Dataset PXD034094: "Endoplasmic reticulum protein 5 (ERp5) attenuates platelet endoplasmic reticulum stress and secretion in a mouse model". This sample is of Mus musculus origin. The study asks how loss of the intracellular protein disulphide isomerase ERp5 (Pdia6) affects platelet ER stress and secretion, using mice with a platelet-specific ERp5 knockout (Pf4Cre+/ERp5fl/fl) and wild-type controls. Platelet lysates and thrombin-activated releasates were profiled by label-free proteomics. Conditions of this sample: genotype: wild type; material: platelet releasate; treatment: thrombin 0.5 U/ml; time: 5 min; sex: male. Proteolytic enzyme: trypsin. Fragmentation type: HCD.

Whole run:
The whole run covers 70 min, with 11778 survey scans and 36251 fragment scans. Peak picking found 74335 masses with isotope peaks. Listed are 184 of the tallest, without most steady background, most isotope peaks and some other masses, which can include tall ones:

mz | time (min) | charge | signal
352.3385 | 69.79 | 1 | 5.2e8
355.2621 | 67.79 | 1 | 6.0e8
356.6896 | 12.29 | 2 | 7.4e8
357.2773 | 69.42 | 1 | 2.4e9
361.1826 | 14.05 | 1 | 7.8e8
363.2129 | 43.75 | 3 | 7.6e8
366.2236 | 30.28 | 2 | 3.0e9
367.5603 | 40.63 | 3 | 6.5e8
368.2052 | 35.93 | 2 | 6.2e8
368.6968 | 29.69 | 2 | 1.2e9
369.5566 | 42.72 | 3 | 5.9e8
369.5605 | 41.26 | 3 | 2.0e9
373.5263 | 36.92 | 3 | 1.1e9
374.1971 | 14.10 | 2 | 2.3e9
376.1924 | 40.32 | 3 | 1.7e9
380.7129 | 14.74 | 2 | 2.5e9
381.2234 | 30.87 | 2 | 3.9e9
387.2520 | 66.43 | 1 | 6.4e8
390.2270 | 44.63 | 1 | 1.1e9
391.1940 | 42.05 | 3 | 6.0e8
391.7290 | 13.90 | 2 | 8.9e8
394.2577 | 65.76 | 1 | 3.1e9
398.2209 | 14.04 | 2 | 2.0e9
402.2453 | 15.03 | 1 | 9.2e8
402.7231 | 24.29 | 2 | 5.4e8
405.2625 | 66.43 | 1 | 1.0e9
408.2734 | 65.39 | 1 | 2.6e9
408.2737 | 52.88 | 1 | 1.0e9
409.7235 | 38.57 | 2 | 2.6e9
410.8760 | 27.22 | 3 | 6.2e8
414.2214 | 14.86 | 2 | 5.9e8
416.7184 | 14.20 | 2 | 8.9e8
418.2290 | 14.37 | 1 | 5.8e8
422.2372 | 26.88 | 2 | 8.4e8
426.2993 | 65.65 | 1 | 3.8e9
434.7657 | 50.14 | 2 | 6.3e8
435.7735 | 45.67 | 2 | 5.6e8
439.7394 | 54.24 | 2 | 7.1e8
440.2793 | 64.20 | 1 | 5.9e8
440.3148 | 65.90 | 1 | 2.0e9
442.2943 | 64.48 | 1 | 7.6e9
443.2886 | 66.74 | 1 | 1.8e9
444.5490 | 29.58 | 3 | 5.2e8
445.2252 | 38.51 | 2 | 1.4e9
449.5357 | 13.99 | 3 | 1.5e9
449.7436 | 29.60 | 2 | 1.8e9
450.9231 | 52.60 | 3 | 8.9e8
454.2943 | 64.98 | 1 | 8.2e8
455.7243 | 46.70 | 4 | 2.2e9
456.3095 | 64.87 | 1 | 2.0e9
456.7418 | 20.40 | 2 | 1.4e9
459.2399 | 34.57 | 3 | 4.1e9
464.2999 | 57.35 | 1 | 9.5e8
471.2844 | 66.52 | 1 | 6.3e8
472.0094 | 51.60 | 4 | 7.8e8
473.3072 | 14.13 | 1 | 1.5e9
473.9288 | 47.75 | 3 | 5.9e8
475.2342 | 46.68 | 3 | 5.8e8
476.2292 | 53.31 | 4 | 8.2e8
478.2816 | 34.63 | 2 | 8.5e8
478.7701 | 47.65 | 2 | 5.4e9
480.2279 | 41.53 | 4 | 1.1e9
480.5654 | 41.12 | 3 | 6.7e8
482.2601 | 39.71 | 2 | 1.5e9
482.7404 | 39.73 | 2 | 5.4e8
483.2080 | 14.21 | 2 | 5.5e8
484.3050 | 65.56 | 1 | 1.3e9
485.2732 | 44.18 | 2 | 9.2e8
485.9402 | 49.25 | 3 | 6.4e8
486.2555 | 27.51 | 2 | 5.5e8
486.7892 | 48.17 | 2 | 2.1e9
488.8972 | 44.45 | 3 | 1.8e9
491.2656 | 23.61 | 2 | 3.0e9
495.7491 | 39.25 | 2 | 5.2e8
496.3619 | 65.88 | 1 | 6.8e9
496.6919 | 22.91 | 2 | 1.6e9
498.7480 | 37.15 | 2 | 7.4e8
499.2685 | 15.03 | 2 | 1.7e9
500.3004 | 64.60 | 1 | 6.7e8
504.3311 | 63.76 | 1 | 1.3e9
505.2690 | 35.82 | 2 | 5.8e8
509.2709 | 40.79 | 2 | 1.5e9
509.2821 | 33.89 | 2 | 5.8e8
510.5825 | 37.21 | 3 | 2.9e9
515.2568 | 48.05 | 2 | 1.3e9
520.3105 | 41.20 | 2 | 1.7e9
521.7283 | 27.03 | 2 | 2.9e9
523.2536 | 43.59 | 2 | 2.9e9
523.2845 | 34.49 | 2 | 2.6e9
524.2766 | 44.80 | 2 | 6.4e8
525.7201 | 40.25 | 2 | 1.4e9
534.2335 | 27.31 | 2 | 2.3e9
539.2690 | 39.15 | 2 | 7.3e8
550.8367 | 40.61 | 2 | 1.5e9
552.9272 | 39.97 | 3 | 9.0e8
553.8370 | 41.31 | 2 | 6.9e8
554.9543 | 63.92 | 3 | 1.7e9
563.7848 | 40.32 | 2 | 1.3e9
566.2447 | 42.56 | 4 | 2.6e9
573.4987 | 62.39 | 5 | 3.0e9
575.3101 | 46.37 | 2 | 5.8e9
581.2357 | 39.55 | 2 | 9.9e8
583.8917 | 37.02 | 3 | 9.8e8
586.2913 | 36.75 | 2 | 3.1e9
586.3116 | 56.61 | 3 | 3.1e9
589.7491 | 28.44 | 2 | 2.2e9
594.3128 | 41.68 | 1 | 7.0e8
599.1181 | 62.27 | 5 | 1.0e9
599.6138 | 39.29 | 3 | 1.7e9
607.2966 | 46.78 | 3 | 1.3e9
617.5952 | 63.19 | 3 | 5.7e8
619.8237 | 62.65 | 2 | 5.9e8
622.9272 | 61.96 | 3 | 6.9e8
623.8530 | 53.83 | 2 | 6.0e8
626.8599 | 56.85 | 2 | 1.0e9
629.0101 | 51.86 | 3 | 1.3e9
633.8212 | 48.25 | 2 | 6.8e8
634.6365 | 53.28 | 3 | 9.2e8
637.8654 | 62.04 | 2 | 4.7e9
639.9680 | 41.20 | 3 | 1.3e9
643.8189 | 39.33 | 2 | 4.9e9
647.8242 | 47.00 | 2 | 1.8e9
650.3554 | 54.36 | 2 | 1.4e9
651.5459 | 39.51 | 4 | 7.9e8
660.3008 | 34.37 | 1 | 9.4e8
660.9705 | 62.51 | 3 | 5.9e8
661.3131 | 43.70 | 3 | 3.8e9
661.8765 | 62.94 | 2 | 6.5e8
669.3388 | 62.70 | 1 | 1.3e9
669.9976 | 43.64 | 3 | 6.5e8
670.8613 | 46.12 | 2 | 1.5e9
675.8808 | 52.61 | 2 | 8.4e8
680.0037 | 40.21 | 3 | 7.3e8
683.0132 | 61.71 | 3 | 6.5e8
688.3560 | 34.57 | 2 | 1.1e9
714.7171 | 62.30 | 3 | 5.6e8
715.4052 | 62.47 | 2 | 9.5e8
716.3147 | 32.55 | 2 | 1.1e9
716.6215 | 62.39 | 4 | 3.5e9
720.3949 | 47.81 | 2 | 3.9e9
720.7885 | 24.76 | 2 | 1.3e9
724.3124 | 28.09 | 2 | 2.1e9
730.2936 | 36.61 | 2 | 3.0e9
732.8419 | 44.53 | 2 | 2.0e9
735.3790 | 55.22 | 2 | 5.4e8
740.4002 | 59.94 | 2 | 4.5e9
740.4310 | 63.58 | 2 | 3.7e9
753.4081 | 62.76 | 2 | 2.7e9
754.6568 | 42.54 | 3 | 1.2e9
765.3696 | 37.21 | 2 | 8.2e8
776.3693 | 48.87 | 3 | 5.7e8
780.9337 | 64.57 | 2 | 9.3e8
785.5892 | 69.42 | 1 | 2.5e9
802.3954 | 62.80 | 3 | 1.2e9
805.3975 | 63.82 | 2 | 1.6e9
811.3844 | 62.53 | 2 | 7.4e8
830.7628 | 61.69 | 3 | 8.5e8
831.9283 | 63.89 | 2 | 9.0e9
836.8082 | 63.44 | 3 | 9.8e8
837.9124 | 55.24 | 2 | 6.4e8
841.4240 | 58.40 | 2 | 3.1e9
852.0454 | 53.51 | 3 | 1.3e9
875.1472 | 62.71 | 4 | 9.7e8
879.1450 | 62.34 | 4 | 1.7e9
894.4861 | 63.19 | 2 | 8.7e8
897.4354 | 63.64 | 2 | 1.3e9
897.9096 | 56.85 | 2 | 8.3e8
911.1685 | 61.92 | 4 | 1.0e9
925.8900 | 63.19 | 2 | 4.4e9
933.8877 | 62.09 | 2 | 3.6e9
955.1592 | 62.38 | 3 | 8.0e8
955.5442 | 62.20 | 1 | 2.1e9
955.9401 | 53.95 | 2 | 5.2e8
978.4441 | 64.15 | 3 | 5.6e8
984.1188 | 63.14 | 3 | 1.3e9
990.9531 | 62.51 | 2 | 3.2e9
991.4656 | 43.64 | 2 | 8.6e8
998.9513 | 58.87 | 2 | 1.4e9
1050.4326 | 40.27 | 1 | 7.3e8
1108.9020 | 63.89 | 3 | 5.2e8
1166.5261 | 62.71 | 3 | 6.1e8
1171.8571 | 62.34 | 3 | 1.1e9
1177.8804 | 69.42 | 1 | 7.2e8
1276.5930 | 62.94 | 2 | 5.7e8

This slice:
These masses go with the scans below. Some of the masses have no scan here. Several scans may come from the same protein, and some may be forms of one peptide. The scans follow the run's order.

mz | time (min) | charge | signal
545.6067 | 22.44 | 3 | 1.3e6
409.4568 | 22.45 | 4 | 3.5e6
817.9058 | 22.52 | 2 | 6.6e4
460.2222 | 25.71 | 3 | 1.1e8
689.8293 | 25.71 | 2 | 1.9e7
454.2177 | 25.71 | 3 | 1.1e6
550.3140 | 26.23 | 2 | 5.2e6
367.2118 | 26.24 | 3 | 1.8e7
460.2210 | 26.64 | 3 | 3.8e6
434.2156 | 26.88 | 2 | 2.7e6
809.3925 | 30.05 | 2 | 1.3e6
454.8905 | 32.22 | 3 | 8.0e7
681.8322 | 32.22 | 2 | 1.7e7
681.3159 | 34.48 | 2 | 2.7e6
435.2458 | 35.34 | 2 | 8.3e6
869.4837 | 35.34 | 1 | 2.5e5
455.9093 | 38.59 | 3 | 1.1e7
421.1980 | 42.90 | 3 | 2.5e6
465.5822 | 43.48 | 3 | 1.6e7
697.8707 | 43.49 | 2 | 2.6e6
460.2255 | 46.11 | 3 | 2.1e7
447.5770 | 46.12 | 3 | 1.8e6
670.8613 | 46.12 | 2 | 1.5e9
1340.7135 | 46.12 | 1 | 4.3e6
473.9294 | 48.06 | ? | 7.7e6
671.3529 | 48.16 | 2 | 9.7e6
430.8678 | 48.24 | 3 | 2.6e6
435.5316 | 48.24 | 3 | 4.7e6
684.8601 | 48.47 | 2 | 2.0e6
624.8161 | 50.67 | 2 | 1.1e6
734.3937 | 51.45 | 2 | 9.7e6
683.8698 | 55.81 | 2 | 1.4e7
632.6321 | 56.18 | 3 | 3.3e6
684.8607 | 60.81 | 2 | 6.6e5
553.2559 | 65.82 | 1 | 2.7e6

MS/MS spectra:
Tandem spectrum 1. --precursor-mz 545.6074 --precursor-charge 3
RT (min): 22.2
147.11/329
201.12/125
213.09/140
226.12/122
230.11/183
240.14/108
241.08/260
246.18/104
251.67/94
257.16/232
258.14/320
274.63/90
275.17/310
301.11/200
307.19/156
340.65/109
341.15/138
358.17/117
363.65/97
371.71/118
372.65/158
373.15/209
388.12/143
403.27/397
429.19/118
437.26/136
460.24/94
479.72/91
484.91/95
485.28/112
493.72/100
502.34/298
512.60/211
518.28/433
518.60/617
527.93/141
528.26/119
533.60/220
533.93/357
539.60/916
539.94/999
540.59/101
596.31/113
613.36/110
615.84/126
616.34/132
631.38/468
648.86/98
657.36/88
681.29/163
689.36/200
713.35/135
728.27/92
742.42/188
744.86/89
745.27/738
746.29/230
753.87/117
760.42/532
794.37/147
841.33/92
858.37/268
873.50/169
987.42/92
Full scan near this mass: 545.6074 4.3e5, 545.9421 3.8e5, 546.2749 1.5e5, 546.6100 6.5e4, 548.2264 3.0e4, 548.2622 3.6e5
Assignments: 147.11 (y(1) +K); 275.17 (y(2) +Q); 403.27 (y(3) +K); 502.34 (y(4) +V); 251.67 (y(4)²⁺); 631.38 (y(5) +E); 760.42 (y(6) +E); 873.50 (y(7) +L); 437.26 (y(7)²⁺); 615.84 (y(10)²⁺ +NKD); 689.36 (y(11)²⁺ +M(ox)); 753.87 (y(12)²⁺ +E); 744.86 (b(12)²⁺); 257.16 (y(2)-H2O); 258.14 (y(2)-NH3); 613.36 (y(5)-H2O); 307.19 (y(5)-H2O²⁺); 742.42 (y(6)-H2O); 371.71 (y(6)-H2O²⁺); 657.36 (y(11)-CH4SO²⁺); 241.08 (b(2)-NH3); 341.15 (b(3)-CH4SO); 388.12 (b(3)-NH3); 372.65 (b(6)-H2O²⁺); 373.15 (b(6)-NH3²⁺); 858.37 (b(7)-NH3); 987.42 (b(8)-NH3); 493.72 (b(8)-H2O²⁺); 230.11 (a(2)); 539.60 (precursor-H2O³⁺); 539.94 (precursor-NH3³⁺); 485.28 (internal EVKQ); 616.34 (y(10)²⁺ iso1)
Possible sequences: {"QEM(ox)NKDLEEVKQK": 0.99}
From: Apolipoprotein A-I (Apoa1, Q00623)

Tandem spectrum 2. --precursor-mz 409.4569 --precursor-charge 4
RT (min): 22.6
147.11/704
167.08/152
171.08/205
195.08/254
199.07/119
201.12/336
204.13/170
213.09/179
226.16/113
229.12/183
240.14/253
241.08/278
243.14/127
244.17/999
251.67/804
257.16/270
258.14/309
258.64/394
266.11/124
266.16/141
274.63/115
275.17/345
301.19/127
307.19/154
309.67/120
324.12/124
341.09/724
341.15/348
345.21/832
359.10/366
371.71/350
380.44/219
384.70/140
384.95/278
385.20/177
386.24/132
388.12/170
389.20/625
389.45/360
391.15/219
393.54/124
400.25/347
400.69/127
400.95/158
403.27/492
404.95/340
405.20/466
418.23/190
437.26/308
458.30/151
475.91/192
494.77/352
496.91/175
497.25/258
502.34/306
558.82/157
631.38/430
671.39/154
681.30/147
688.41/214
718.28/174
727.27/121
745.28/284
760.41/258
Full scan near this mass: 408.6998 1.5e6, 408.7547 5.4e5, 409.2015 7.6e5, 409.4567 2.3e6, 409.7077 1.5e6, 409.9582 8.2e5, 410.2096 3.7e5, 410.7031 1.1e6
The same neutral mass as scan 1, in a different charge state and at about the same time. Recurring here: scan 1's y(1), y(2), y(3), y(4), y(4)²⁺, y(5), y(6) and y(7)²⁺.
Assignments: 147.11 (y(1) +K); 275.17 (y(2) +Q); 403.27 (y(3) +K); 502.34 (y(4) +V); 251.67 (y(4)²⁺); 631.38 (y(5) +E); 760.41 (y(6) +E); 437.26 (y(7)²⁺ +L); 494.77 (y(8)²⁺ +D); 558.82 (y(9)²⁺ +K); 496.91 (b(12)³⁺); 257.16 (y(2)-H2O); 258.14 (y(2)-NH3); 386.24 (y(3)-NH3); 307.19 (y(5)-H2O²⁺); 371.71 (y(6)-H2O²⁺); 241.08 (b(2)-NH3); 341.15 (b(3)-CH4SO); 388.12 (b(3)-NH3); 745.28 (b(6)-NH3); 404.95 (precursor-H2O⁴⁺); 405.20 (precursor-NH3⁴⁺); 497.25 (b(12)³⁺ iso1)
Possible sequences: {"QEM(ox)NKDLEEVKQK": 0.99}
From: Apolipoprotein A-I (Apoa1, Q00623)

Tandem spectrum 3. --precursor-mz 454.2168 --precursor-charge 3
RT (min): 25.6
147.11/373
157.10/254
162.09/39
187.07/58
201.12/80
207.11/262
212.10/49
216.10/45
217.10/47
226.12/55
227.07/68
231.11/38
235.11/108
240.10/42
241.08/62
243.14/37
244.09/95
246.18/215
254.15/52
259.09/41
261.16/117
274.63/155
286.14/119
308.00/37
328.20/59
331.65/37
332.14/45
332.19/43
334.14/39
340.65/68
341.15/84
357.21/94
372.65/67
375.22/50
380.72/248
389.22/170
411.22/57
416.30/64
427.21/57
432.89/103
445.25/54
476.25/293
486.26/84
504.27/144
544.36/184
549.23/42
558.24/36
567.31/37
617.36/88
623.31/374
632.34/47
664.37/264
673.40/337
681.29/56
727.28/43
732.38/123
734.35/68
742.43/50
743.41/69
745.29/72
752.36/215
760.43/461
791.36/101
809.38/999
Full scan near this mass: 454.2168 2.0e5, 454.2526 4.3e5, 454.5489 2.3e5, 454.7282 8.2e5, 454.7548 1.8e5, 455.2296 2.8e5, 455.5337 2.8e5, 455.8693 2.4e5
Assignments: 147.11 (y(1) +K); 246.18 (y(2) +V); 375.22 (y(3) +E); 504.27 (y(4) +E); 732.38 (y(6) +DL); 240.10 (b(2) +QE(-h2o)); 372.65 (b(6)²⁺); 558.24 (b(9)²⁺ +LEE); 357.21 (y(3)-H2O); 486.26 (y(4)-H2O); 727.28 (b(6)-NH3); 549.23 (b(9)-H2O²⁺); 212.10 (a(2)); 432.89 (precursor-CH4SO³⁺)
Possible sequences: {"QE(-h2o)M(ox)NKDLEEVK": 0.50, "QEM(ox)NKD(-h2o)LEEVK": 0.10}
The doubt is over which residue is modified.
From: Apolipoprotein A-I (Apoa1, Q00623), if the peptide is right

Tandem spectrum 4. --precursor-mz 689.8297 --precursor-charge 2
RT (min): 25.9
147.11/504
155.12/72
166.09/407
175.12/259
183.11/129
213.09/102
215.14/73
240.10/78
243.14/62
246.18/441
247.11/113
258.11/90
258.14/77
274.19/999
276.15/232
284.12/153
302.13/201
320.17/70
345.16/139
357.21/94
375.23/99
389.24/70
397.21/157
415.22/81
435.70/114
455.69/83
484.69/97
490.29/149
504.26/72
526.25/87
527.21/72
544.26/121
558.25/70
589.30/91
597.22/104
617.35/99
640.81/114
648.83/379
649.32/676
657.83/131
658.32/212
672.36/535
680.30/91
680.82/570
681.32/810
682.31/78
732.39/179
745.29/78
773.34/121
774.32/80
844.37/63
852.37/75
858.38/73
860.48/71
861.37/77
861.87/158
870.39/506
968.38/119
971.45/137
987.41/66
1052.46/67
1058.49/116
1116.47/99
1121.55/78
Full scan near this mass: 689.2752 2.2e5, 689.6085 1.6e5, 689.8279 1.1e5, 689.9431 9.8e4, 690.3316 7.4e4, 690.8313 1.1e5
Against scan 2, the neutral mass is about 256.15 Da lighter. Shared peaks include that scan's y(1). Moved by the same mass: scan 2's y(4) to 246.18 (y(2) here), y(5) to 375.23 (y(3) here), y(6) to 504.26 (y(4) here).
Assignments: 147.11 (y(1) +K); 246.18 (y(2) +V); 375.23 (y(3) +E); 504.26 (y(4) +E); 617.35 (y(5) +L); 732.39 (y(6) +D); 860.48 (y(7) +K); 1121.55 (y(9) +M(ox)N); 258.11 (b(2) +QE); 357.21 (y(3)-H2O); 240.10 (b(2)-H2O); 745.29 (b(6)-NH3); 858.38 (b(7)-NH3); 987.41 (b(8)-NH3); 1116.47 (b(9)-NH3); 558.25 (b(9)-H2O²⁺); 657.83 (precursor-CH4SO²⁺); 680.82 (precursor-H2O²⁺); 681.32 (precursor-NH3²⁺)
Possible sequences: {"QEM(ox)NKDLEEVK": 0.99}
From: Apolipoprotein A-I (Apoa1, Q00623)

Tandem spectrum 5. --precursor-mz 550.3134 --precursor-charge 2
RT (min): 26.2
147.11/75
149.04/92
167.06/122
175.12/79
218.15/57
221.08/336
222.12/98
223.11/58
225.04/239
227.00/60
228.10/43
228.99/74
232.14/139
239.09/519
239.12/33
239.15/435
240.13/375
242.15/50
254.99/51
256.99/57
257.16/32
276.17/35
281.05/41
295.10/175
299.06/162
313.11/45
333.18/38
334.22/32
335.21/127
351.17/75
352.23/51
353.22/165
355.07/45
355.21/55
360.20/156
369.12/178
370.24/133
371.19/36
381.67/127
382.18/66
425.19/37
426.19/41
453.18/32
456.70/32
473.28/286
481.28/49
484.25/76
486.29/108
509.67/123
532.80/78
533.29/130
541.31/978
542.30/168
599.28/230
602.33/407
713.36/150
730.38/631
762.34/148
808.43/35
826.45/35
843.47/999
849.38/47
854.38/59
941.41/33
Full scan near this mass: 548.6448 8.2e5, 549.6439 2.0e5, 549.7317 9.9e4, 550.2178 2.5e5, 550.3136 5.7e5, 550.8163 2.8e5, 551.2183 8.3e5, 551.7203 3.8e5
Assignments: 175.12 (y(1) +R); 232.14 (y(2) +G); 360.20 (y(3) +Q); 473.28 (y(4) +L); 602.33 (y(5) +E); 730.38 (y(6) +Q); 843.47 (y(7) +L); 486.29 (y(8)²⁺ +K); 257.16 (b(2) +QK); 370.24 (b(3) +L); 713.36 (y(6)-NH3); 826.45 (y(7)-NH3); 239.15 (b(2)-H2O); 240.13 (b(2)-NH3); 352.23 (b(3)-H2O); 353.22 (b(3)-NH3); 481.28 (b(4)-NH3); 541.31 (precursor-H2O²⁺); 242.15 (internal LQ); 371.19 (internal LQE)
Possible sequences: {"QKLQELQGR": 0.99}
From: Apolipoprotein A-I (Apoa1, Q00623)

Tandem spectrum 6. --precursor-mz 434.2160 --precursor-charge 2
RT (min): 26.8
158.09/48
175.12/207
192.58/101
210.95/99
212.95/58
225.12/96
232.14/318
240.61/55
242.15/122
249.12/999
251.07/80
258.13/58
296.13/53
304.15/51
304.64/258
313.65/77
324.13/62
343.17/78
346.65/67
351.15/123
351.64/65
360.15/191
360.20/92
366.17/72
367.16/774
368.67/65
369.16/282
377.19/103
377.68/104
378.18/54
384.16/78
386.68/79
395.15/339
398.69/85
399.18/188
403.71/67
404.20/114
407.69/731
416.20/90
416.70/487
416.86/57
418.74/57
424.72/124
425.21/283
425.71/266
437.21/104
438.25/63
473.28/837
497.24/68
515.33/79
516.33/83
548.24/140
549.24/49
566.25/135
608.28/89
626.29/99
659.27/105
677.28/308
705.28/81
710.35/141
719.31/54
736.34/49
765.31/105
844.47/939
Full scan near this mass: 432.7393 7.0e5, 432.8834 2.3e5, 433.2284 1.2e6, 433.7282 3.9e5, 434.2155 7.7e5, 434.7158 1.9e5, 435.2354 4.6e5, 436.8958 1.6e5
Against scan 5, the neutral mass is about 232.19 Da lighter. Recurring here: that scan's y(1), y(2), y(3) and y(4).
Assignments: 175.12 (y(1) +R); 232.14 (y(2) +G); 360.20 (y(3) +Q); 473.28 (y(4) +L); 626.29 (y(5) +E(al)); 313.65 (y(5)²⁺); 377.68 (y(6)²⁺ +Q); 242.15 (b(2) +LQ); 395.15 (b(3) +E(al)); 158.09 (y(1)-NH3); 343.17 (y(3)-NH3); 608.28 (y(5)-H2O); 304.64 (y(5)-H2O²⁺); 368.67 (y(6)-H2O²⁺); 369.16 (y(6)-NH3²⁺); 225.12 (b(2)-NH3); 367.16 (a(3)); 425.21 (precursor-H2O²⁺); 425.71 (precursor-NH3²⁺)
Possible sequences: {"LQELQGR plus an aluminium ion in place of three protons (+23.958 Da), site not determined": 0.90}
From: Apolipoprotein A-I (Apoa1, Q00623) (or a close relative)

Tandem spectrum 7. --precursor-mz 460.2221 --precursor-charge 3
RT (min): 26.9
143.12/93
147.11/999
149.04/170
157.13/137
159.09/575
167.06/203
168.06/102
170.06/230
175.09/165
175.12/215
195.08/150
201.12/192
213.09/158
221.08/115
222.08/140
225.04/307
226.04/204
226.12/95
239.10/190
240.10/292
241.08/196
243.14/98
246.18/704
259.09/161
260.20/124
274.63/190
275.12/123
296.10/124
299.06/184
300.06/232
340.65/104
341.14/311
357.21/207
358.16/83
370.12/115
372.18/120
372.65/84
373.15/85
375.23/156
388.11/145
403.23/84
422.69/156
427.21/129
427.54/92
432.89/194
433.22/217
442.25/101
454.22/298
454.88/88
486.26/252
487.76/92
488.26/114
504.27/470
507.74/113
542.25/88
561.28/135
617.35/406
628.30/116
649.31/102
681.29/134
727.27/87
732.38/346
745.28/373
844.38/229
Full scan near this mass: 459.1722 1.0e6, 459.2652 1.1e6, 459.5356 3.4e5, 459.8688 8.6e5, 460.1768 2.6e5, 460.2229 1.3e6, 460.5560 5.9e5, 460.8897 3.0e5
The same neutral mass as scan 4, at another charge. Recurring here: scan 4's y(1), y(2), y(3), y(4), y(5) and y(6).
Assignments: 147.11 (y(1) +K); 246.18 (y(2) +V); 375.23 (y(3) +E); 504.27 (y(4) +E); 617.35 (y(5) +L); 732.38 (y(6) +D); 487.76 (y(8)²⁺ +NK); 561.28 (y(9)²⁺ +M(ox)); 357.21 (y(3)-H2O); 486.26 (y(4)-H2O); 240.10 (b(2)-H2O); 241.08 (b(2)-NH3); 341.14 (b(3)-CH4SO); 388.11 (b(3)-NH3); 745.28 (b(6)-NH3); 372.65 (b(6)-H2O²⁺); 373.15 (b(6)-NH3²⁺); 454.22 (precursor-H2O³⁺); 243.14 (internal LE); 259.09 (internal EE); 358.16 (internal DLE); 372.18 (internal LEE)
Possible sequences: {"QEM(ox)NKDLEEVK": 0.99}
From: Apolipoprotein A-I (Apoa1, Q00623)

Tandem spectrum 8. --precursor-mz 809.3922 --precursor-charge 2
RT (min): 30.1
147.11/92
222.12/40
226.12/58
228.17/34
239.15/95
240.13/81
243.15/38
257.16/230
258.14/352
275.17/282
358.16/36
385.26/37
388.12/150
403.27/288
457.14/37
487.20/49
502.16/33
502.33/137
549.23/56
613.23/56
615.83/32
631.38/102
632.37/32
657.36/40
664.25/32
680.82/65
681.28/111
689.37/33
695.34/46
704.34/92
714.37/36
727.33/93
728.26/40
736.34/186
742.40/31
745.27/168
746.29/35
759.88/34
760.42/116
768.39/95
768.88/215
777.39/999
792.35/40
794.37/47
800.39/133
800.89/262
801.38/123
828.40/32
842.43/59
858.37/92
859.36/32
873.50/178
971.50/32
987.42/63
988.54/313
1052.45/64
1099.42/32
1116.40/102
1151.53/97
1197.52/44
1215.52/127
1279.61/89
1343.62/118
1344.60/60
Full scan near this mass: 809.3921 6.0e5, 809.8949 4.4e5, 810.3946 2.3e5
Relative to scan 2, this peptide measures about 17.03 Da lighter. The peaks in common include scan 2's y(1), y(2), y(3), y(4), y(5) and y(6).
Assignments: 147.11 (y(1) +K); 275.17 (y(2) +Q); 403.27 (y(3) +K); 502.33 (y(4) +V); 631.38 (y(5) +E); 760.42 (y(6) +E); 873.50 (y(7) +L); 988.54 (y(8) +D); 615.83 (y(10)²⁺ +NK); 689.37 (y(11)²⁺ +M(ox)); 388.12 (b(3) +(pyro)-QEM(ox)); 502.16 (b(4) +N); 858.37 (b(7) +KDL); 987.42 (b(8) +E); 1215.52 (b(10) +EV); 1343.62 (b(11) +K); 736.34 (b(12)²⁺ +Q); 257.16 (y(2)-H2O); 258.14 (y(2)-NH3); 385.26 (y(3)-H2O); 971.50 (y(8)-NH3); 657.36 (y(11)-CH4SO²⁺); 613.23 (b(5)-NH3); 681.28 (b(6)-CH4SO); 728.26 (b(6)-NH3); 794.37 (b(7)-CH4SO); 1052.45 (b(9)-CH4SO); 1099.42 (b(9)-NH3); 1151.53 (b(10)-CH4SO); 1197.52 (b(10)-H2O); 1279.61 (b(11)-CH4SO); 727.33 (b(12)-H2O²⁺); 777.39 (precursor-CH4SO²⁺); 800.39 (precursor-H2O²⁺); 800.89 (precursor-NH3²⁺); 228.17 (internal VK); 243.15 (internal NK); 358.16 (internal DLE); 487.20 (internal DLEE)
Possible sequences: {"(pyro)-QEM(ox)NKDLEEVKQK": 0.99}
From: Apolipoprotein A-I (Apoa1, Q00623)

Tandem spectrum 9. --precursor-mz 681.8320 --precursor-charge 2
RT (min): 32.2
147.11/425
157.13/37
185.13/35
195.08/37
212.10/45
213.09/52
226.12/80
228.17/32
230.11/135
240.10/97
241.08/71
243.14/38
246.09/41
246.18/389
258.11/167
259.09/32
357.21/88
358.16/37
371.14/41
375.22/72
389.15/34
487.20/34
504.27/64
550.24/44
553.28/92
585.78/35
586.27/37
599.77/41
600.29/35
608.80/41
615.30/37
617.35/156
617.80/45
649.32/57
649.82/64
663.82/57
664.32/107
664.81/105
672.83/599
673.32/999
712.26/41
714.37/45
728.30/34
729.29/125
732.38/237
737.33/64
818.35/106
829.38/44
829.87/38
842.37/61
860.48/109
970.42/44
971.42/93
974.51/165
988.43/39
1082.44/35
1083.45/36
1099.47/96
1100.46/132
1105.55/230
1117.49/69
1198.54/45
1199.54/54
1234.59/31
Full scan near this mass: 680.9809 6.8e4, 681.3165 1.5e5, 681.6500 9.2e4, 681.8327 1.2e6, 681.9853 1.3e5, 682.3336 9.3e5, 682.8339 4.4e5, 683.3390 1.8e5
Relative to scan 7, this peptide measures about 16.00 Da lighter. The peaks in common include that scan's y(1), y(2), y(3), y(4), y(5) and y(6). Shifted by that mass, divided by the ion's charge: that scan's y(9)²⁺ to 553.28.
Assignments: 147.11 (y(1) +K); 246.18 (y(2) +V); 375.22 (y(3) +E); 504.27 (y(4) +E); 617.35 (y(5) +L); 732.38 (y(6) +D); 860.48 (y(7) +K); 974.51 (y(8) +N); 1105.55 (y(9) +M); 553.28 (y(9)²⁺); 1234.59 (y(10) +E); 617.80 (y(10)²⁺); 258.11 (b(2) +QE); 389.15 (b(3) +M); 1117.49 (b(9)); 228.17 (y(2)-H2O); 357.21 (y(3)-H2O); 714.37 (y(6)-H2O); 608.80 (y(10)-H2O²⁺); 240.10 (b(2)-H2O); 241.08 (b(2)-NH3); 371.14 (b(3)-H2O); 728.30 (b(6)-H2O); 729.29 (b(6)-NH3); 842.37 (b(7)-NH3); 970.42 (b(8)-H2O); 971.42 (b(8)-NH3); 1099.47 (b(9)-H2O); 1100.46 (b(9)-NH3); 550.24 (b(9)-H2O²⁺); 1198.54 (b(10)-H2O); 1199.54 (b(10)-NH3); 599.77 (b(10)-H2O²⁺); 230.11 (a(2)); 672.83 (precursor-H2O²⁺); 673.32 (precursor-NH3²⁺); 243.14 (internal NK); 246.09 (internal MN); 259.09 (internal EE); 358.16 (internal DLE); 487.20 (internal DLEE)
Possible sequences: {"QEMNKDLEEVK": 0.99}
From: Apolipoprotein A-I (Apoa1, Q00623)

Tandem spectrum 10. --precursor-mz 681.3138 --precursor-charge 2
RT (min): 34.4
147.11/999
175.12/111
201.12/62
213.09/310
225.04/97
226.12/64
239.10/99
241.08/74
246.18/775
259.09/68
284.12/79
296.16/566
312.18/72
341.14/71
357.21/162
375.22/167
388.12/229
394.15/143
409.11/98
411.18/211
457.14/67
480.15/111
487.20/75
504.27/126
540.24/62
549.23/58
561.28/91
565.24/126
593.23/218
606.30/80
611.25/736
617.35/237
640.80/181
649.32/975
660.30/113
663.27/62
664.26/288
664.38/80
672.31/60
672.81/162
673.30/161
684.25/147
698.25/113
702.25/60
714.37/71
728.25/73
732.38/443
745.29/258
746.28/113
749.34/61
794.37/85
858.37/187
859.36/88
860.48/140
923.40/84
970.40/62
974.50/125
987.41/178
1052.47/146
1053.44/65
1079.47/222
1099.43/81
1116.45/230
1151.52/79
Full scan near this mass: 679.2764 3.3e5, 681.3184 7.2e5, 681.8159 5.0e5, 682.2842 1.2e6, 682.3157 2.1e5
Relative to scan 7, this peptide measures about 17.03 Da lighter. The peaks in common include scan 7's y(1), y(2), y(3), y(4), y(5), y(6) and y(9)²⁺.
Assignments: 147.11 (y(1) +K); 246.18 (y(2) +V); 375.22 (y(3) +E); 504.27 (y(4) +E); 617.35 (y(5) +L); 732.38 (y(6) +D); 860.48 (y(7) +K); 974.50 (y(8) +N); 561.28 (y(9)²⁺ +M(ox)); 241.08 (b(2) +(pyro)-QE); 388.12 (b(3) +M(ox)); 745.29 (b(6) +NKD); 858.37 (b(7) +L); 987.41 (b(8) +E); 1116.45 (b(9) +E); 357.21 (y(3)-H2O); 714.37 (y(6)-H2O); 728.25 (b(6)-NH3); 794.37 (b(7)-CH4SO); 970.40 (b(8)-NH3); 1099.43 (b(9)-NH3); 1151.52 (b(10)-CH4SO); 213.09 (a(2)); 649.32 (precursor-CH4SO²⁺); 672.31 (precursor-H2O²⁺); 672.81 (precursor-NH3²⁺); 259.09 (internal EE); 487.20 (internal DLEE)
Possible sequences: {"(pyro)-QEM(ox)NKDLEEVK": 0.99}
From: Apolipoprotein A-I (Apoa1, Q00623)

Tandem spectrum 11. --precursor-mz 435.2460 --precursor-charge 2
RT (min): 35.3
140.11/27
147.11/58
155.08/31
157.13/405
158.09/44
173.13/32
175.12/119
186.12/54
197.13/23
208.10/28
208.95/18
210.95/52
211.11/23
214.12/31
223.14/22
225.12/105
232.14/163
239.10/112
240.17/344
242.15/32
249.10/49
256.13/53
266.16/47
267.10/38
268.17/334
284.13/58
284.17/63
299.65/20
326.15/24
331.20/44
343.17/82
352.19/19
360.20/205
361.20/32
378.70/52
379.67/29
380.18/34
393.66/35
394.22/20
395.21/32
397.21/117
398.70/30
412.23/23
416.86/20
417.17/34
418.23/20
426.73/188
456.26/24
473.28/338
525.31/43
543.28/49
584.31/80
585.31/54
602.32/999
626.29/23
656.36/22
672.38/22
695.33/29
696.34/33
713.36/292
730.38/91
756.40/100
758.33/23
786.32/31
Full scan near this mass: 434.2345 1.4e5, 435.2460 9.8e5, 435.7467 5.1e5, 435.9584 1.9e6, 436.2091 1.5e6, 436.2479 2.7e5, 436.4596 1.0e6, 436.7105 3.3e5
Relative to scan 6, this peptide measures about 2.06 Da heavier. Recurring here: scan 6's y(1), y(2), y(3) and y(4). Shifted by that mass: that scan's b(3) to 397.21.
Assignments: 175.12 (y(1) +R); 232.14 (y(2) +G); 360.20 (y(3) +Q); 473.28 (y(4) +L); 602.32 (y(5) +E); 730.38 (y(6) +Q); 140.11 (b(1) +(+26)-L); 268.17 (b(2) +Q); 397.21 (b(3) +E); 158.09 (y(1)-NH3); 343.17 (y(3)-NH3); 456.26 (y(4)-NH3); 584.31 (y(5)-H2O); 713.36 (y(6)-NH3); 380.18 (b(3)-NH3); 240.17 (a(2)); 426.73 (precursor-NH3²⁺); 242.15 (internal LQ)
Possible sequences: {"(+26)-LQELQGR": 0.85}
From: Apolipoprotein A-I (Apoa1, Q00623) (or a close relative)

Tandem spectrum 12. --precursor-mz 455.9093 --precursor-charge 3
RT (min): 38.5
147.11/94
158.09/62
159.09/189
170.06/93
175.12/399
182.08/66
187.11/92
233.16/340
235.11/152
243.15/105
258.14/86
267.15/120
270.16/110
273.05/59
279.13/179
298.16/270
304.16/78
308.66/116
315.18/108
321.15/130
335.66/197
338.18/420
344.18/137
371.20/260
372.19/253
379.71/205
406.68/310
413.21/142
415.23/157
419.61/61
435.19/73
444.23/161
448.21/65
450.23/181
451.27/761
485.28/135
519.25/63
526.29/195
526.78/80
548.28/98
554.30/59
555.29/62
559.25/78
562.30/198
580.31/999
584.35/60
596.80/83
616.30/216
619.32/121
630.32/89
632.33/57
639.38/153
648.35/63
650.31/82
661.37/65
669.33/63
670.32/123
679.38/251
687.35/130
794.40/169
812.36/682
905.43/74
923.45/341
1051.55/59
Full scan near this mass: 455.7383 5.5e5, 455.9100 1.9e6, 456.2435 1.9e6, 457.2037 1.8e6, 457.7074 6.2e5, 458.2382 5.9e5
Assignments: 175.12 (y(1) +R); 338.18 (y(2) +Y); 451.27 (y(3) +L); 580.31 (y(4) +E); 679.38 (y(5) +V); 794.40 (y(6) +D); 923.45 (y(7) +E); 1051.55 (y(8) +K); 619.32 (y(9)²⁺ +W); 413.21 (y(9)³⁺); 315.18 (b(2) +KW); 158.09 (b(2)²⁺); 687.35 (b(5) +KED); 344.18 (b(5)²⁺); 321.15 (y(2)-NH3); 562.30 (y(4)-H2O); 661.37 (y(5)-H2O); 905.43 (y(7)-H2O); 298.16 (b(2)-NH3); 555.29 (b(4)-NH3); 669.33 (b(5)-H2O); 670.32 (b(5)-NH3); 335.66 (b(5)-NH3²⁺); 450.23 (precursor-NH3³⁺); 258.14 (internal KE); 559.25 (internal WKED); 159.09 (W immonium)
Possible sequences: {"KWKEDVELYR": 0.99}
From: Apolipoprotein A-I (Apoa1, Q00623)

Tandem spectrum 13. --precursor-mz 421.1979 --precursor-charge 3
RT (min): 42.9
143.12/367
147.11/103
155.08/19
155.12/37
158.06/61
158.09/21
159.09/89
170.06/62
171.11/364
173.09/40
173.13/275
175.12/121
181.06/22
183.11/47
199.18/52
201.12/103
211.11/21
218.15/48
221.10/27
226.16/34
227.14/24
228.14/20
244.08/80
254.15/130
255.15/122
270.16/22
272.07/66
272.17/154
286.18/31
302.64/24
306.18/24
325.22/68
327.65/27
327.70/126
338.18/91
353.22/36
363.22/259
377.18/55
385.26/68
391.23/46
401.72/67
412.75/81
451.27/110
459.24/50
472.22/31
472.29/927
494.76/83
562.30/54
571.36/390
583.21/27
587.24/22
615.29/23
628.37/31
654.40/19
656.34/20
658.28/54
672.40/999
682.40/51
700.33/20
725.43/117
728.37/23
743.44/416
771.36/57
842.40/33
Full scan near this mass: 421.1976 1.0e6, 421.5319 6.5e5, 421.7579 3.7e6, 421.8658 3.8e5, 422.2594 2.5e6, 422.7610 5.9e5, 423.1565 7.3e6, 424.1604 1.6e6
Assignments: 175.12 (y(1) +R); 338.18 (y(2) +Y); 451.27 (y(3) +L); 158.09 (b(2)²⁺ +WK); 583.21 (b(4) +E(al)D); 562.30 (y(4)-H2O); 159.09 (W immonium)
Possible sequences: {"WKEDVELYR plus an aluminium ion in place of three protons (+23.958 Da), site not determined": 0.40}
From: Apolipoprotein A-I (Apoa1, Q00623), if the peptide is right

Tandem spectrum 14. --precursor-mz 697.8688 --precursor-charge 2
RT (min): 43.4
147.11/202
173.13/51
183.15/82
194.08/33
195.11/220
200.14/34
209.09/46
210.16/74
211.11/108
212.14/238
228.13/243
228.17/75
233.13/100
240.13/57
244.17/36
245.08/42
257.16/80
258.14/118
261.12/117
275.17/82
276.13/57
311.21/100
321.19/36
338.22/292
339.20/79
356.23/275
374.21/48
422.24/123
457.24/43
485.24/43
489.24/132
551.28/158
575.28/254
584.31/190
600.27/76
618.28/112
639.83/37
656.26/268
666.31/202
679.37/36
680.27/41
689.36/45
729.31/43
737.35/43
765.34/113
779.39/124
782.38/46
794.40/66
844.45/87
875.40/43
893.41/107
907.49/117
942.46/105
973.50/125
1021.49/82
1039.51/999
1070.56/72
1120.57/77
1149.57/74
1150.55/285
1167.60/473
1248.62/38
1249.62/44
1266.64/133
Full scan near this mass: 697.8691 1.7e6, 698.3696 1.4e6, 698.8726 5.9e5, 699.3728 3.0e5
Assignments: 147.11 (y(1) +K); 679.37 (y(5)); 794.40 (y(6) +D); 907.49 (y(7) +L); 1070.56 (y(8) +Y); 1167.60 (y(9) +P); 584.31 (y(9)²⁺); 228.13 (b(2) +VQ); 1248.62 (b(10)); 639.83 (y(10)-NH3²⁺); 211.11 (b(2)-NH3); 200.14 (a(2)); 689.36 (precursor-NH3²⁺); 374.21 (internal PYL); 489.24 (internal PYLD); 618.28 (internal PYLDE); 765.34 (internal PYLDEF); 1249.62 (b(10) iso1)
Possible sequences: {"VQPYLDEFQKK": 0.99}
From: Apolipoprotein A-I (Apoa1, Q00623)

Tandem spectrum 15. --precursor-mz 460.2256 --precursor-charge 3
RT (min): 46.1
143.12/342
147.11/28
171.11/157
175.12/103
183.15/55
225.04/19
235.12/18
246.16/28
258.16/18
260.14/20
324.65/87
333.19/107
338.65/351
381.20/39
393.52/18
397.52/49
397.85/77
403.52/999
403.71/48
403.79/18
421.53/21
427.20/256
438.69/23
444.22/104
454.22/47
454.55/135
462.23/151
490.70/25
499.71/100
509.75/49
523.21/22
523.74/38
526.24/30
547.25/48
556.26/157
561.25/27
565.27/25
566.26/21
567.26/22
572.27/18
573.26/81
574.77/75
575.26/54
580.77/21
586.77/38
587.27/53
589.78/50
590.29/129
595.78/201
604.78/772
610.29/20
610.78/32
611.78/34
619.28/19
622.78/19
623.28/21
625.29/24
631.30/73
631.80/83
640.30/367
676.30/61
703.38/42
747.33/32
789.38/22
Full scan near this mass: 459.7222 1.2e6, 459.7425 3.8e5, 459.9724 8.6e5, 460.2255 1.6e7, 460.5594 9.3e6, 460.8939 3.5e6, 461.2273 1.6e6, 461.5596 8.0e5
Assignments: 175.12 (y(1) +R); 246.16 (y(2) +A); 333.19 (y(3) +S); 462.23 (y(4) +E); 590.29 (y(5) +Q); 703.38 (y(6) +L); 499.71 (y(9)²⁺ +GAE(ca)); 556.26 (y(10)²⁺ +L); 604.78 (y(11)²⁺ +P); 403.52 (y(11)³⁺); 640.30 (y(12)²⁺ +A); 427.20 (y(12)³⁺); 171.11 (b(2) +VA); 676.30 (b(7)); 789.38 (b(8) +L); 444.22 (y(4)-H2O); 572.27 (y(5)-H2O); 573.26 (y(5)-NH3); 490.70 (y(9)-H2O²⁺); 547.25 (y(10)-H2O²⁺); 595.78 (y(11)-H2O²⁺); 631.30 (y(12)-H2O²⁺); 143.12 (a(2)); 454.22 (precursor-H2O³⁺); 454.55 (precursor-NH3³⁺); 619.28 (internal PLGAE(ca)L); 631.80 (y(12)-H2O²⁺ iso1)
Possible sequences: {"VAPLGAELQESAR plus a calcium ion in place of two protons (+37.947 Da), site not determined": 0.90}
From: Apolipoprotein A-I (Apoa1, Q00623)

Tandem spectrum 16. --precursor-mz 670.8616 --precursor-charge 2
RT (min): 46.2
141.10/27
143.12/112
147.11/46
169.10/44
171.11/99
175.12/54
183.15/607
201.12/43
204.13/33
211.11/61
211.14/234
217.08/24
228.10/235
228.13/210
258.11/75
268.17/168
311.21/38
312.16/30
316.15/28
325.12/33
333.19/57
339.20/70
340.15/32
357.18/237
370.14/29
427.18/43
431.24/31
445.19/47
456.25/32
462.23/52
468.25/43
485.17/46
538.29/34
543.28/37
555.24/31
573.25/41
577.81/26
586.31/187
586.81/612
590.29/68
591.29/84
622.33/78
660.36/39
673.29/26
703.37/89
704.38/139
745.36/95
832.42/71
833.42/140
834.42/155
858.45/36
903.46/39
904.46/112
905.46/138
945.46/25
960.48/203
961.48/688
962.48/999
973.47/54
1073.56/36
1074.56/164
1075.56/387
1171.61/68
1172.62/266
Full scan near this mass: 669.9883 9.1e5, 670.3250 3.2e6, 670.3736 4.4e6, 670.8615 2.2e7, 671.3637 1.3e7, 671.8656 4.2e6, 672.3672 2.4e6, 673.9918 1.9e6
Relative to scan 15, the neutral mass is about 37.95 Da lighter. Shared peaks include that scan's b(2), y(1), y(3), y(4), y(5) and y(6).
Assignments: 175.12 (y(1) +R); 333.19 (y(3) +SA); 462.23 (y(4) +E); 590.29 (y(5) +Q); 703.37 (y(6) +L); 832.42 (y(7) +E); 903.46 (y(8) +A); 960.48 (y(9) +G); 1073.56 (y(10) +L); 171.11 (b(2) +VA); 268.17 (b(3) +P); 143.12 (a(2))
Possible sequences: {"VAPLGAELQESAR": 0.90}
From: Apolipoprotein A-I (Apoa1, Q00623)

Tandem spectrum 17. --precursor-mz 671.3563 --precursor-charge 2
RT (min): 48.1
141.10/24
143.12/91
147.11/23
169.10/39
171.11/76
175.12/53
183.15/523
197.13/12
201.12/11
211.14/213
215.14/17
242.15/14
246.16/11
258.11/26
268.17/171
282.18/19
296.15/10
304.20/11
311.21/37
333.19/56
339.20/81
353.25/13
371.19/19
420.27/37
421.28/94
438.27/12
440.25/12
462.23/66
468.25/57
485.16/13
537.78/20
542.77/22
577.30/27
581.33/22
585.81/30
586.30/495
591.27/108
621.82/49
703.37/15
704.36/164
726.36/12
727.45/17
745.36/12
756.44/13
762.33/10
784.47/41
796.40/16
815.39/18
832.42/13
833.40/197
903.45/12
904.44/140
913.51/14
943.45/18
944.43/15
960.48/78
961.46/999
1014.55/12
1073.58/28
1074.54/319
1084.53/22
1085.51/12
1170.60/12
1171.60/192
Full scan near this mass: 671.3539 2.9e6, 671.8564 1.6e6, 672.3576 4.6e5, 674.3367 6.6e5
Compared with scan 16, this peptide measures about 0.99 Da heavier. Recurring here: that scan's b(2), b(3), y(1), y(3) and y(4). Shifted by that mass: scan 16's y(5) to 591.27, y(6) to 704.36, y(7) to 833.40, y(8) to 904.44, y(9) to 961.46.
Assignments: 175.12 (y(1) +R); 246.16 (y(2) +A); 333.19 (y(3) +S); 462.23 (y(4) +E); 591.27 (y(5) +Q(deam)); 704.36 (y(6) +L); 833.40 (y(7) +E); 904.44 (y(8) +A); 961.46 (y(9) +G); 1074.54 (y(10) +L); 537.78 (y(10)²⁺); 1171.60 (y(11) +P); 586.30 (y(11)²⁺); 621.82 (y(12)²⁺ +A); 171.11 (b(2) +VA); 268.17 (b(3) +P); 438.27 (b(5) +LG); 815.39 (y(7)-H2O); 943.45 (y(9)-H2O); 944.43 (y(9)-NH3); 577.30 (y(11)-H2O²⁺); 143.12 (a(2)); 141.10 (internal AP-CO); 169.10 (internal AP); 183.15 (internal PL-CO); 211.14 (internal PL); 242.15 (internal LGA); 258.11 (internal GAE); 282.18 (internal APL); 339.20 (internal APLG); 371.19 (internal LGAE); 468.25 (internal PLGAE); 581.33 (internal PLGAEL)
Possible sequences: {"VAPLGAELQ(deam)ESAR": 0.99}
From: Apolipoprotein A-I (Apoa1, Q00623)

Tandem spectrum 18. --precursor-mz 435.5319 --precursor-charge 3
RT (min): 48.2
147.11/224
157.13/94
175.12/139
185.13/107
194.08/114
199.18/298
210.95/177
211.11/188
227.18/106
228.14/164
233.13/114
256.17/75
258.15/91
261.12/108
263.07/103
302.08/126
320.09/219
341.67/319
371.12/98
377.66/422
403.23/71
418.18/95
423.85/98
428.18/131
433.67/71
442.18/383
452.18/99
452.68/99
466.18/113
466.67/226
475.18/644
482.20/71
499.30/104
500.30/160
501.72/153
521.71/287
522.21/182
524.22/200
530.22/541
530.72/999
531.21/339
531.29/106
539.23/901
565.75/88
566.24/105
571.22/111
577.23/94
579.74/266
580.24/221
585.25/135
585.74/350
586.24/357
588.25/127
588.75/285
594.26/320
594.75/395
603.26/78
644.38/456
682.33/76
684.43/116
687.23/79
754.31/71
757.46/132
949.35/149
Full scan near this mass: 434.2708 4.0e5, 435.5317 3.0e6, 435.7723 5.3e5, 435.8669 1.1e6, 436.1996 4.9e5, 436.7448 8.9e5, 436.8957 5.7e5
Assignments: 147.11 (y(1) +K); 539.23 (y(8)²⁺); 603.26 (y(9)²⁺ +Q); 228.14 (b(2) +VQ); 754.31 (b(6)); 258.15 (y(2)-NH3); 687.23 (y(5)-NH3); 482.20 (y(7)-NH3²⁺); 530.22 (y(8)-H2O²⁺); 530.72 (y(8)-NH3²⁺); 594.26 (y(9)-H2O²⁺); 594.75 (y(9)-NH3²⁺); 211.11 (b(2)-NH3)
Possible sequences: {"VQPYLDEFQK with a calcium ion in place of two protons (+37.947 Da); the site is not settled": 0.25}
From: Apolipoprotein A-I (Apoa1, Q00623), if the peptide is right

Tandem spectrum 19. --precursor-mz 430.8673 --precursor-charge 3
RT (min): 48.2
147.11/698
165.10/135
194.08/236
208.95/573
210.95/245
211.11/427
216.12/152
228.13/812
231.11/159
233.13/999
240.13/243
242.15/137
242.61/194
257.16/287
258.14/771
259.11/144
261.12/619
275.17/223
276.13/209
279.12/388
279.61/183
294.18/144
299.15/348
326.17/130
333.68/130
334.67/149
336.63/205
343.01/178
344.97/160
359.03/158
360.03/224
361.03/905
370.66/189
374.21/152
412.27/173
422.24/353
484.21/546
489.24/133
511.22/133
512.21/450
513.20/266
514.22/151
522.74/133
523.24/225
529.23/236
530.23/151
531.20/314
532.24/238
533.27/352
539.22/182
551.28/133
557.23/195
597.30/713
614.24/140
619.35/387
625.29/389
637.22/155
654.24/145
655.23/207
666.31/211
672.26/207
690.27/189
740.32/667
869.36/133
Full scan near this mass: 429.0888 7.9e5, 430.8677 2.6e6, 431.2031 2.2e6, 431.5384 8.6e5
Assignments: no ion series assigned
Possible sequences: unidentified

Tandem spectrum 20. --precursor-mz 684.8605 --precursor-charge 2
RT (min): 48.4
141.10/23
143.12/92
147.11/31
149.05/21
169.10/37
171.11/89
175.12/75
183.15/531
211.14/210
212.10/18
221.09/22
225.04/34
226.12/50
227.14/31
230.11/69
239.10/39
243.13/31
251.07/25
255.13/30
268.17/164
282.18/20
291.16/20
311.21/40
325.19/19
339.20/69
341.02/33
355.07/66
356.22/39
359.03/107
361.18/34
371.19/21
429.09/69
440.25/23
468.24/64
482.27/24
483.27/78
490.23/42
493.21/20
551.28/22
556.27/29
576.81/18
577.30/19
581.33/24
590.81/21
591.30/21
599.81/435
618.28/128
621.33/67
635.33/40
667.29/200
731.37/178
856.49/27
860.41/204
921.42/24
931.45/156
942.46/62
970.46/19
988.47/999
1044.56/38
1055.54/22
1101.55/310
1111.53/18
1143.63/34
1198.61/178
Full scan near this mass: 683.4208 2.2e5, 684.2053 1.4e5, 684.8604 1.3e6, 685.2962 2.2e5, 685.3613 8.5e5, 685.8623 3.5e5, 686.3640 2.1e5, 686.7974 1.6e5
Compared with scan 16, the neutral mass is about 28.00 Da heavier. Recurring here: scan 16's b(2), b(3) and y(1). Shifted by that mass: scan 16's y(3) to 361.18, y(4) to 490.23, y(5) to 618.28, y(6) to 731.37, y(7) to 860.41.
Assignments: 175.12 (y(1) +R); 361.18 (y(3) +S(fo)A); 490.23 (y(4) +E); 618.28 (y(5) +Q); 731.37 (y(6) +L); 860.41 (y(7) +E); 931.45 (y(8) +A); 988.47 (y(9) +G); 1101.55 (y(10) +L); 551.28 (y(10)²⁺); 1198.61 (y(11) +P); 599.81 (y(11)²⁺); 635.33 (y(12)²⁺ +A); 171.11 (b(2) +VA); 268.17 (b(3) +P); 970.46 (y(9)-H2O); 590.81 (y(11)-H2O²⁺); 591.30 (y(11)-NH3²⁺); 143.12 (a(2)); 141.10 (internal AP-CO); 169.10 (internal AP); 183.15 (internal PL-CO); 211.14 (internal PL); 243.13 (internal EL); 282.18 (internal APL); 339.20 (internal APLG); 371.19 (internal ELQ); 468.24 (internal PLGAE); 581.33 (internal PLGAEL)
Possible sequences: {"VAPLGAELQES(fo)AR": 0.85}
From: Apolipoprotein A-I (Apoa1, Q00623)

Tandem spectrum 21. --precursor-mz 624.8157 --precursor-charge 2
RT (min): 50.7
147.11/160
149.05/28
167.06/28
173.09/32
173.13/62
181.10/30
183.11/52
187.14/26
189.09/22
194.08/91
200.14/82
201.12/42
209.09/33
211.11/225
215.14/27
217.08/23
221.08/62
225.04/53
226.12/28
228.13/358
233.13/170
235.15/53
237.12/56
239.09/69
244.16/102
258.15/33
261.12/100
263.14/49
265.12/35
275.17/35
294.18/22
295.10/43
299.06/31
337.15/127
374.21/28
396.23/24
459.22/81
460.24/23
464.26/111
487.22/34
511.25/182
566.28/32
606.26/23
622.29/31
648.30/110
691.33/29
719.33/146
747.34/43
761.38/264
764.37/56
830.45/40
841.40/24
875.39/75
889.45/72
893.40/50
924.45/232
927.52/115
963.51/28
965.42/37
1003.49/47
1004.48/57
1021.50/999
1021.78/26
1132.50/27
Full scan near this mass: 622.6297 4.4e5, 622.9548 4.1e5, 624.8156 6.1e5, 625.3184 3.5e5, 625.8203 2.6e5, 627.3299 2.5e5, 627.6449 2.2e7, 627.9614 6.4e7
Compared with scan 14, this peptide measures about 146.11 Da lighter. Recurring here: scan 14's b(2) and y(1). Shifted by that mass, divided by the ion's charge: scan 14's y(6) to 648.30 (y(5) here), y(7) to 761.38 (y(6) here), y(8) to 924.45 (y(7) here), y(9) to 1021.50 (y(8) here), y(9)²⁺ to 511.25 (y(8)²⁺ here).
Assignments: 147.11 (y(1) +K); 275.17 (y(2) +Q); 648.30 (y(5) +D(-h2o)EF); 761.38 (y(6) +L); 924.45 (y(7) +Y); 1021.50 (y(8) +P); 511.25 (y(8)²⁺); 228.13 (b(2) +VQ); 258.15 (y(2)-NH3); 1003.49 (y(8)-H2O); 1004.48 (y(8)-NH3); 566.28 (y(9)-H2O²⁺); 211.11 (b(2)-NH3); 200.14 (a(2)); 226.12 (internal QP); 233.13 (internal PY-CO); 261.12 (internal PY); 374.21 (internal PYL); 487.22 (internal LD(-h2o)EF); 747.34 (internal PYLD(-h2o)EF)
Possible sequences: {"VQPYLD(-h2o)EFQK": 0.50, "VQPYLDE(-h2o)FQK": 0.40}
The doubt is over which residue is modified.
From: Apolipoprotein A-I (Apoa1, Q00623)

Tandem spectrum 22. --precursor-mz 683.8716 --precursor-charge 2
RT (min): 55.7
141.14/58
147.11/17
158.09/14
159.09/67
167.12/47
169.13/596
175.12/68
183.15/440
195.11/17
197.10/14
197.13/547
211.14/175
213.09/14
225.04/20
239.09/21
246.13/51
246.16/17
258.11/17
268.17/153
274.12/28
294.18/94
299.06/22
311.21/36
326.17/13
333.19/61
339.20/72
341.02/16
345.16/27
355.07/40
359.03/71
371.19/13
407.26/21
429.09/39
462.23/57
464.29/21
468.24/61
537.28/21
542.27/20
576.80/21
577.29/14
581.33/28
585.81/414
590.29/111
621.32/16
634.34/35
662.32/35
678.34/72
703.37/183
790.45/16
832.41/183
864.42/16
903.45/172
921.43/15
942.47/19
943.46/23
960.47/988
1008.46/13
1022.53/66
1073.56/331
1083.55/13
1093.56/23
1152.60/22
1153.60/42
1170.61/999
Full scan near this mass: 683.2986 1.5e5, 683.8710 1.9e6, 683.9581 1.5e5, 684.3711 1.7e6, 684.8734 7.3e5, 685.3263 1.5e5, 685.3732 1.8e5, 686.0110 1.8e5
Relative to scan 16, the neutral mass is about 26.02 Da heavier. Shared peaks include scan 16's y(3), y(4), y(5), y(6), y(7), y(8), y(9) and y(10). Shifted by that mass: scan 16's b(2) to 197.13, b(3) to 294.18.
Assignments: 175.12 (y(1) +R); 246.16 (y(2) +A); 333.19 (y(3) +S); 462.23 (y(4) +E); 590.29 (y(5) +Q); 703.37 (y(6) +L); 832.41 (y(7) +E); 903.45 (y(8) +A); 960.47 (y(9) +G); 1073.56 (y(10) +L); 537.28 (y(10)²⁺); 1170.61 (y(11) +P); 585.81 (y(11)²⁺); 197.13 (b(2) +(+26)-VA); 294.18 (b(3) +P); 407.26 (b(4) +L); 464.29 (b(5) +G); 158.09 (y(1)-NH3); 942.47 (y(9)-H2O); 1152.60 (y(11)-H2O); 576.80 (y(11)-H2O²⁺); 577.29 (y(11)-NH3²⁺); 169.13 (a(2)); 183.15 (internal PL-CO); 211.14 (internal PL); 258.11 (internal QE); 268.17 (internal PLG); 339.20 (internal APLG); 371.19 (internal ELQ); 468.24 (internal PLGAE); 581.33 (internal PLGAEL)
Possible sequences: {"(+26)-VAPLGAELQESAR": 0.55}
From: Apolipoprotein A-I (Apoa1, Q00623), if the peptide is right

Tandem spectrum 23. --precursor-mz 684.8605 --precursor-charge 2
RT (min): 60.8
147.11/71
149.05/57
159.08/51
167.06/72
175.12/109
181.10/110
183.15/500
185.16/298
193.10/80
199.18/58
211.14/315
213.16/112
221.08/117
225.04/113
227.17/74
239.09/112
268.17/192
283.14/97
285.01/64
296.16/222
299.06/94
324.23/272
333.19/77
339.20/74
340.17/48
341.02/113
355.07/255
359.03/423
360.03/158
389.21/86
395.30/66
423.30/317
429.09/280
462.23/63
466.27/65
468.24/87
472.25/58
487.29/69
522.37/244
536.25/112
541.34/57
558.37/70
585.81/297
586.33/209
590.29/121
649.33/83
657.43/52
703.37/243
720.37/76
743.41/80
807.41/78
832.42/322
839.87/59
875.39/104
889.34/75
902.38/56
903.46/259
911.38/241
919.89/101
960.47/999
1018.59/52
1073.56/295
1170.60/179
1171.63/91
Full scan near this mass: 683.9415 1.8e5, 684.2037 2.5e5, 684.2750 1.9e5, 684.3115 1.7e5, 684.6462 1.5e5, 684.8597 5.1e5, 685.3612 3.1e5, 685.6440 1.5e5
Relative to scan 16, the neutral mass is about 28.00 Da heavier. Shared peaks include that scan's y(3), y(4), y(5), y(6), y(7), y(8), y(9) and y(10). Shifted by that mass: scan 16's b(3) to 296.16.
Assignments: 175.12 (y(1) +R); 333.19 (y(3) +SA); 462.23 (y(4) +E); 590.29 (y(5) +Q); 703.37 (y(6) +L); 832.42 (y(7) +E); 903.46 (y(8) +A); 960.47 (y(9) +G); 1073.56 (y(10) +L); 1170.60 (y(11) +P); 585.81 (y(11)²⁺); 296.16 (b(3) +(fo)-VAP); 466.27 (b(5) +LG); 181.10 (b(2)-H2O); 268.17 (a(3)); 339.20 (internal APLG); 468.24 (internal PLGAE)
Possible sequences: {"(fo)-VAPLGAELQESAR": 0.85}
From: Apolipoprotein A-I (Apoa1, Q00623)

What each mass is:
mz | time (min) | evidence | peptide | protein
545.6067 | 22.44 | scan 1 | QEM(ox)NKDLEEVKQK | Apoa1
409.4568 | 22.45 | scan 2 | QEM(ox)NKDLEEVKQK | Apoa1
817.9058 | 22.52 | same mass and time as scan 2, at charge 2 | QEM(ox)NKDLEEVKQK | Apoa1
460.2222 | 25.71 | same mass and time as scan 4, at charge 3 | QEM(ox)NKDLEEVK | Apoa1
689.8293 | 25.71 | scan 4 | QEM(ox)NKDLEEVK | Apoa1
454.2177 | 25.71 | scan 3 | QE(-h2o)M(ox)NKDLEEVK (uncertain) | Apoa1, if the peptide is right
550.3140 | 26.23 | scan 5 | QKLQELQGR | Apoa1
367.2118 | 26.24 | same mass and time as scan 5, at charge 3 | QKLQELQGR | Apoa1
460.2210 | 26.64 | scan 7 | QEM(ox)NKDLEEVK | Apoa1
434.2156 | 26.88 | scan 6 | LQELQGR + an aluminium ion in place of three protons (+23.958 Da) (site open) | Apoa1 (or a close relative)
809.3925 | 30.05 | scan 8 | (pyro)-QEM(ox)NKDLEEVKQK | Apoa1
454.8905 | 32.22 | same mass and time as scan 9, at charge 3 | QEMNKDLEEVK | Apoa1
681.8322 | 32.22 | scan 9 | QEMNKDLEEVK | Apoa1
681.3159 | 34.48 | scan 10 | (pyro)-QEM(ox)NKDLEEVK | Apoa1
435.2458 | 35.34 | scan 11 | (+26)-LQELQGR | Apoa1 (or a close relative)
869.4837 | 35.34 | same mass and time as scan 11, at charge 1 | (+26)-LQELQGR | Apoa1 (or a close relative)
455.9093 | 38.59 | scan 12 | KWKEDVELYR | Apoa1
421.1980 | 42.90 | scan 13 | WKEDVELYR with an aluminium ion in place of three protons (+23.958 Da); the site is not settled (only a guess) | Apoa1, if the peptide is right
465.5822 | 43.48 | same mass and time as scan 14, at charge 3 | VQPYLDEFQKK | Apoa1
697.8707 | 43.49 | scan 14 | VQPYLDEFQKK | Apoa1
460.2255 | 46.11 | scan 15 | VAPLGAELQESAR, carrying a calcium ion in place of two protons (+37.947 Da) at an undetermined site | Apoa1
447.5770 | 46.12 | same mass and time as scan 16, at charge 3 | VAPLGAELQESAR | Apoa1
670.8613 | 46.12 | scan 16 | VAPLGAELQESAR | Apoa1
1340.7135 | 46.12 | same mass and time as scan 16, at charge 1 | VAPLGAELQESAR | Apoa1
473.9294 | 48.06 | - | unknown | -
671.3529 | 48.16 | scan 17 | VAPLGAELQ(deam)ESAR | Apoa1
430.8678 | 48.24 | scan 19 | unknown | -
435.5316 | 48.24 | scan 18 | VQPYLDEFQK + a calcium ion in place of two protons (+37.947 Da) (site open) (only a guess) | Apoa1, if the peptide is right
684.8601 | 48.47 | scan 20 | VAPLGAELQES(fo)AR | Apoa1
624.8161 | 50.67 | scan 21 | VQPYLD(-h2o)EFQK (site uncertain) | Apoa1
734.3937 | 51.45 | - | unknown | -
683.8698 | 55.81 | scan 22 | (+26)-VAPLGAELQESAR (uncertain) | Apoa1, if the peptide is right
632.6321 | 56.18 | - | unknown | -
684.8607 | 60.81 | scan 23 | (fo)-VAPLGAELQESAR | Apoa1
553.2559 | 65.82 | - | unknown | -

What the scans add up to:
- Scans 1, 2, 4, 5, 6, 7, 8, 9, 10, 11, 12, 14, 15, 16, 17, 20, 21 and 23: 8 peptides of Apolipoprotein A-I (Apoa1, Q00623). These scans cover residues 107-139 and 142-163 of its 264 residues. 1 of the peptides could also come from a close relative. Scans 3, 13, 18 and 22 may belong here too.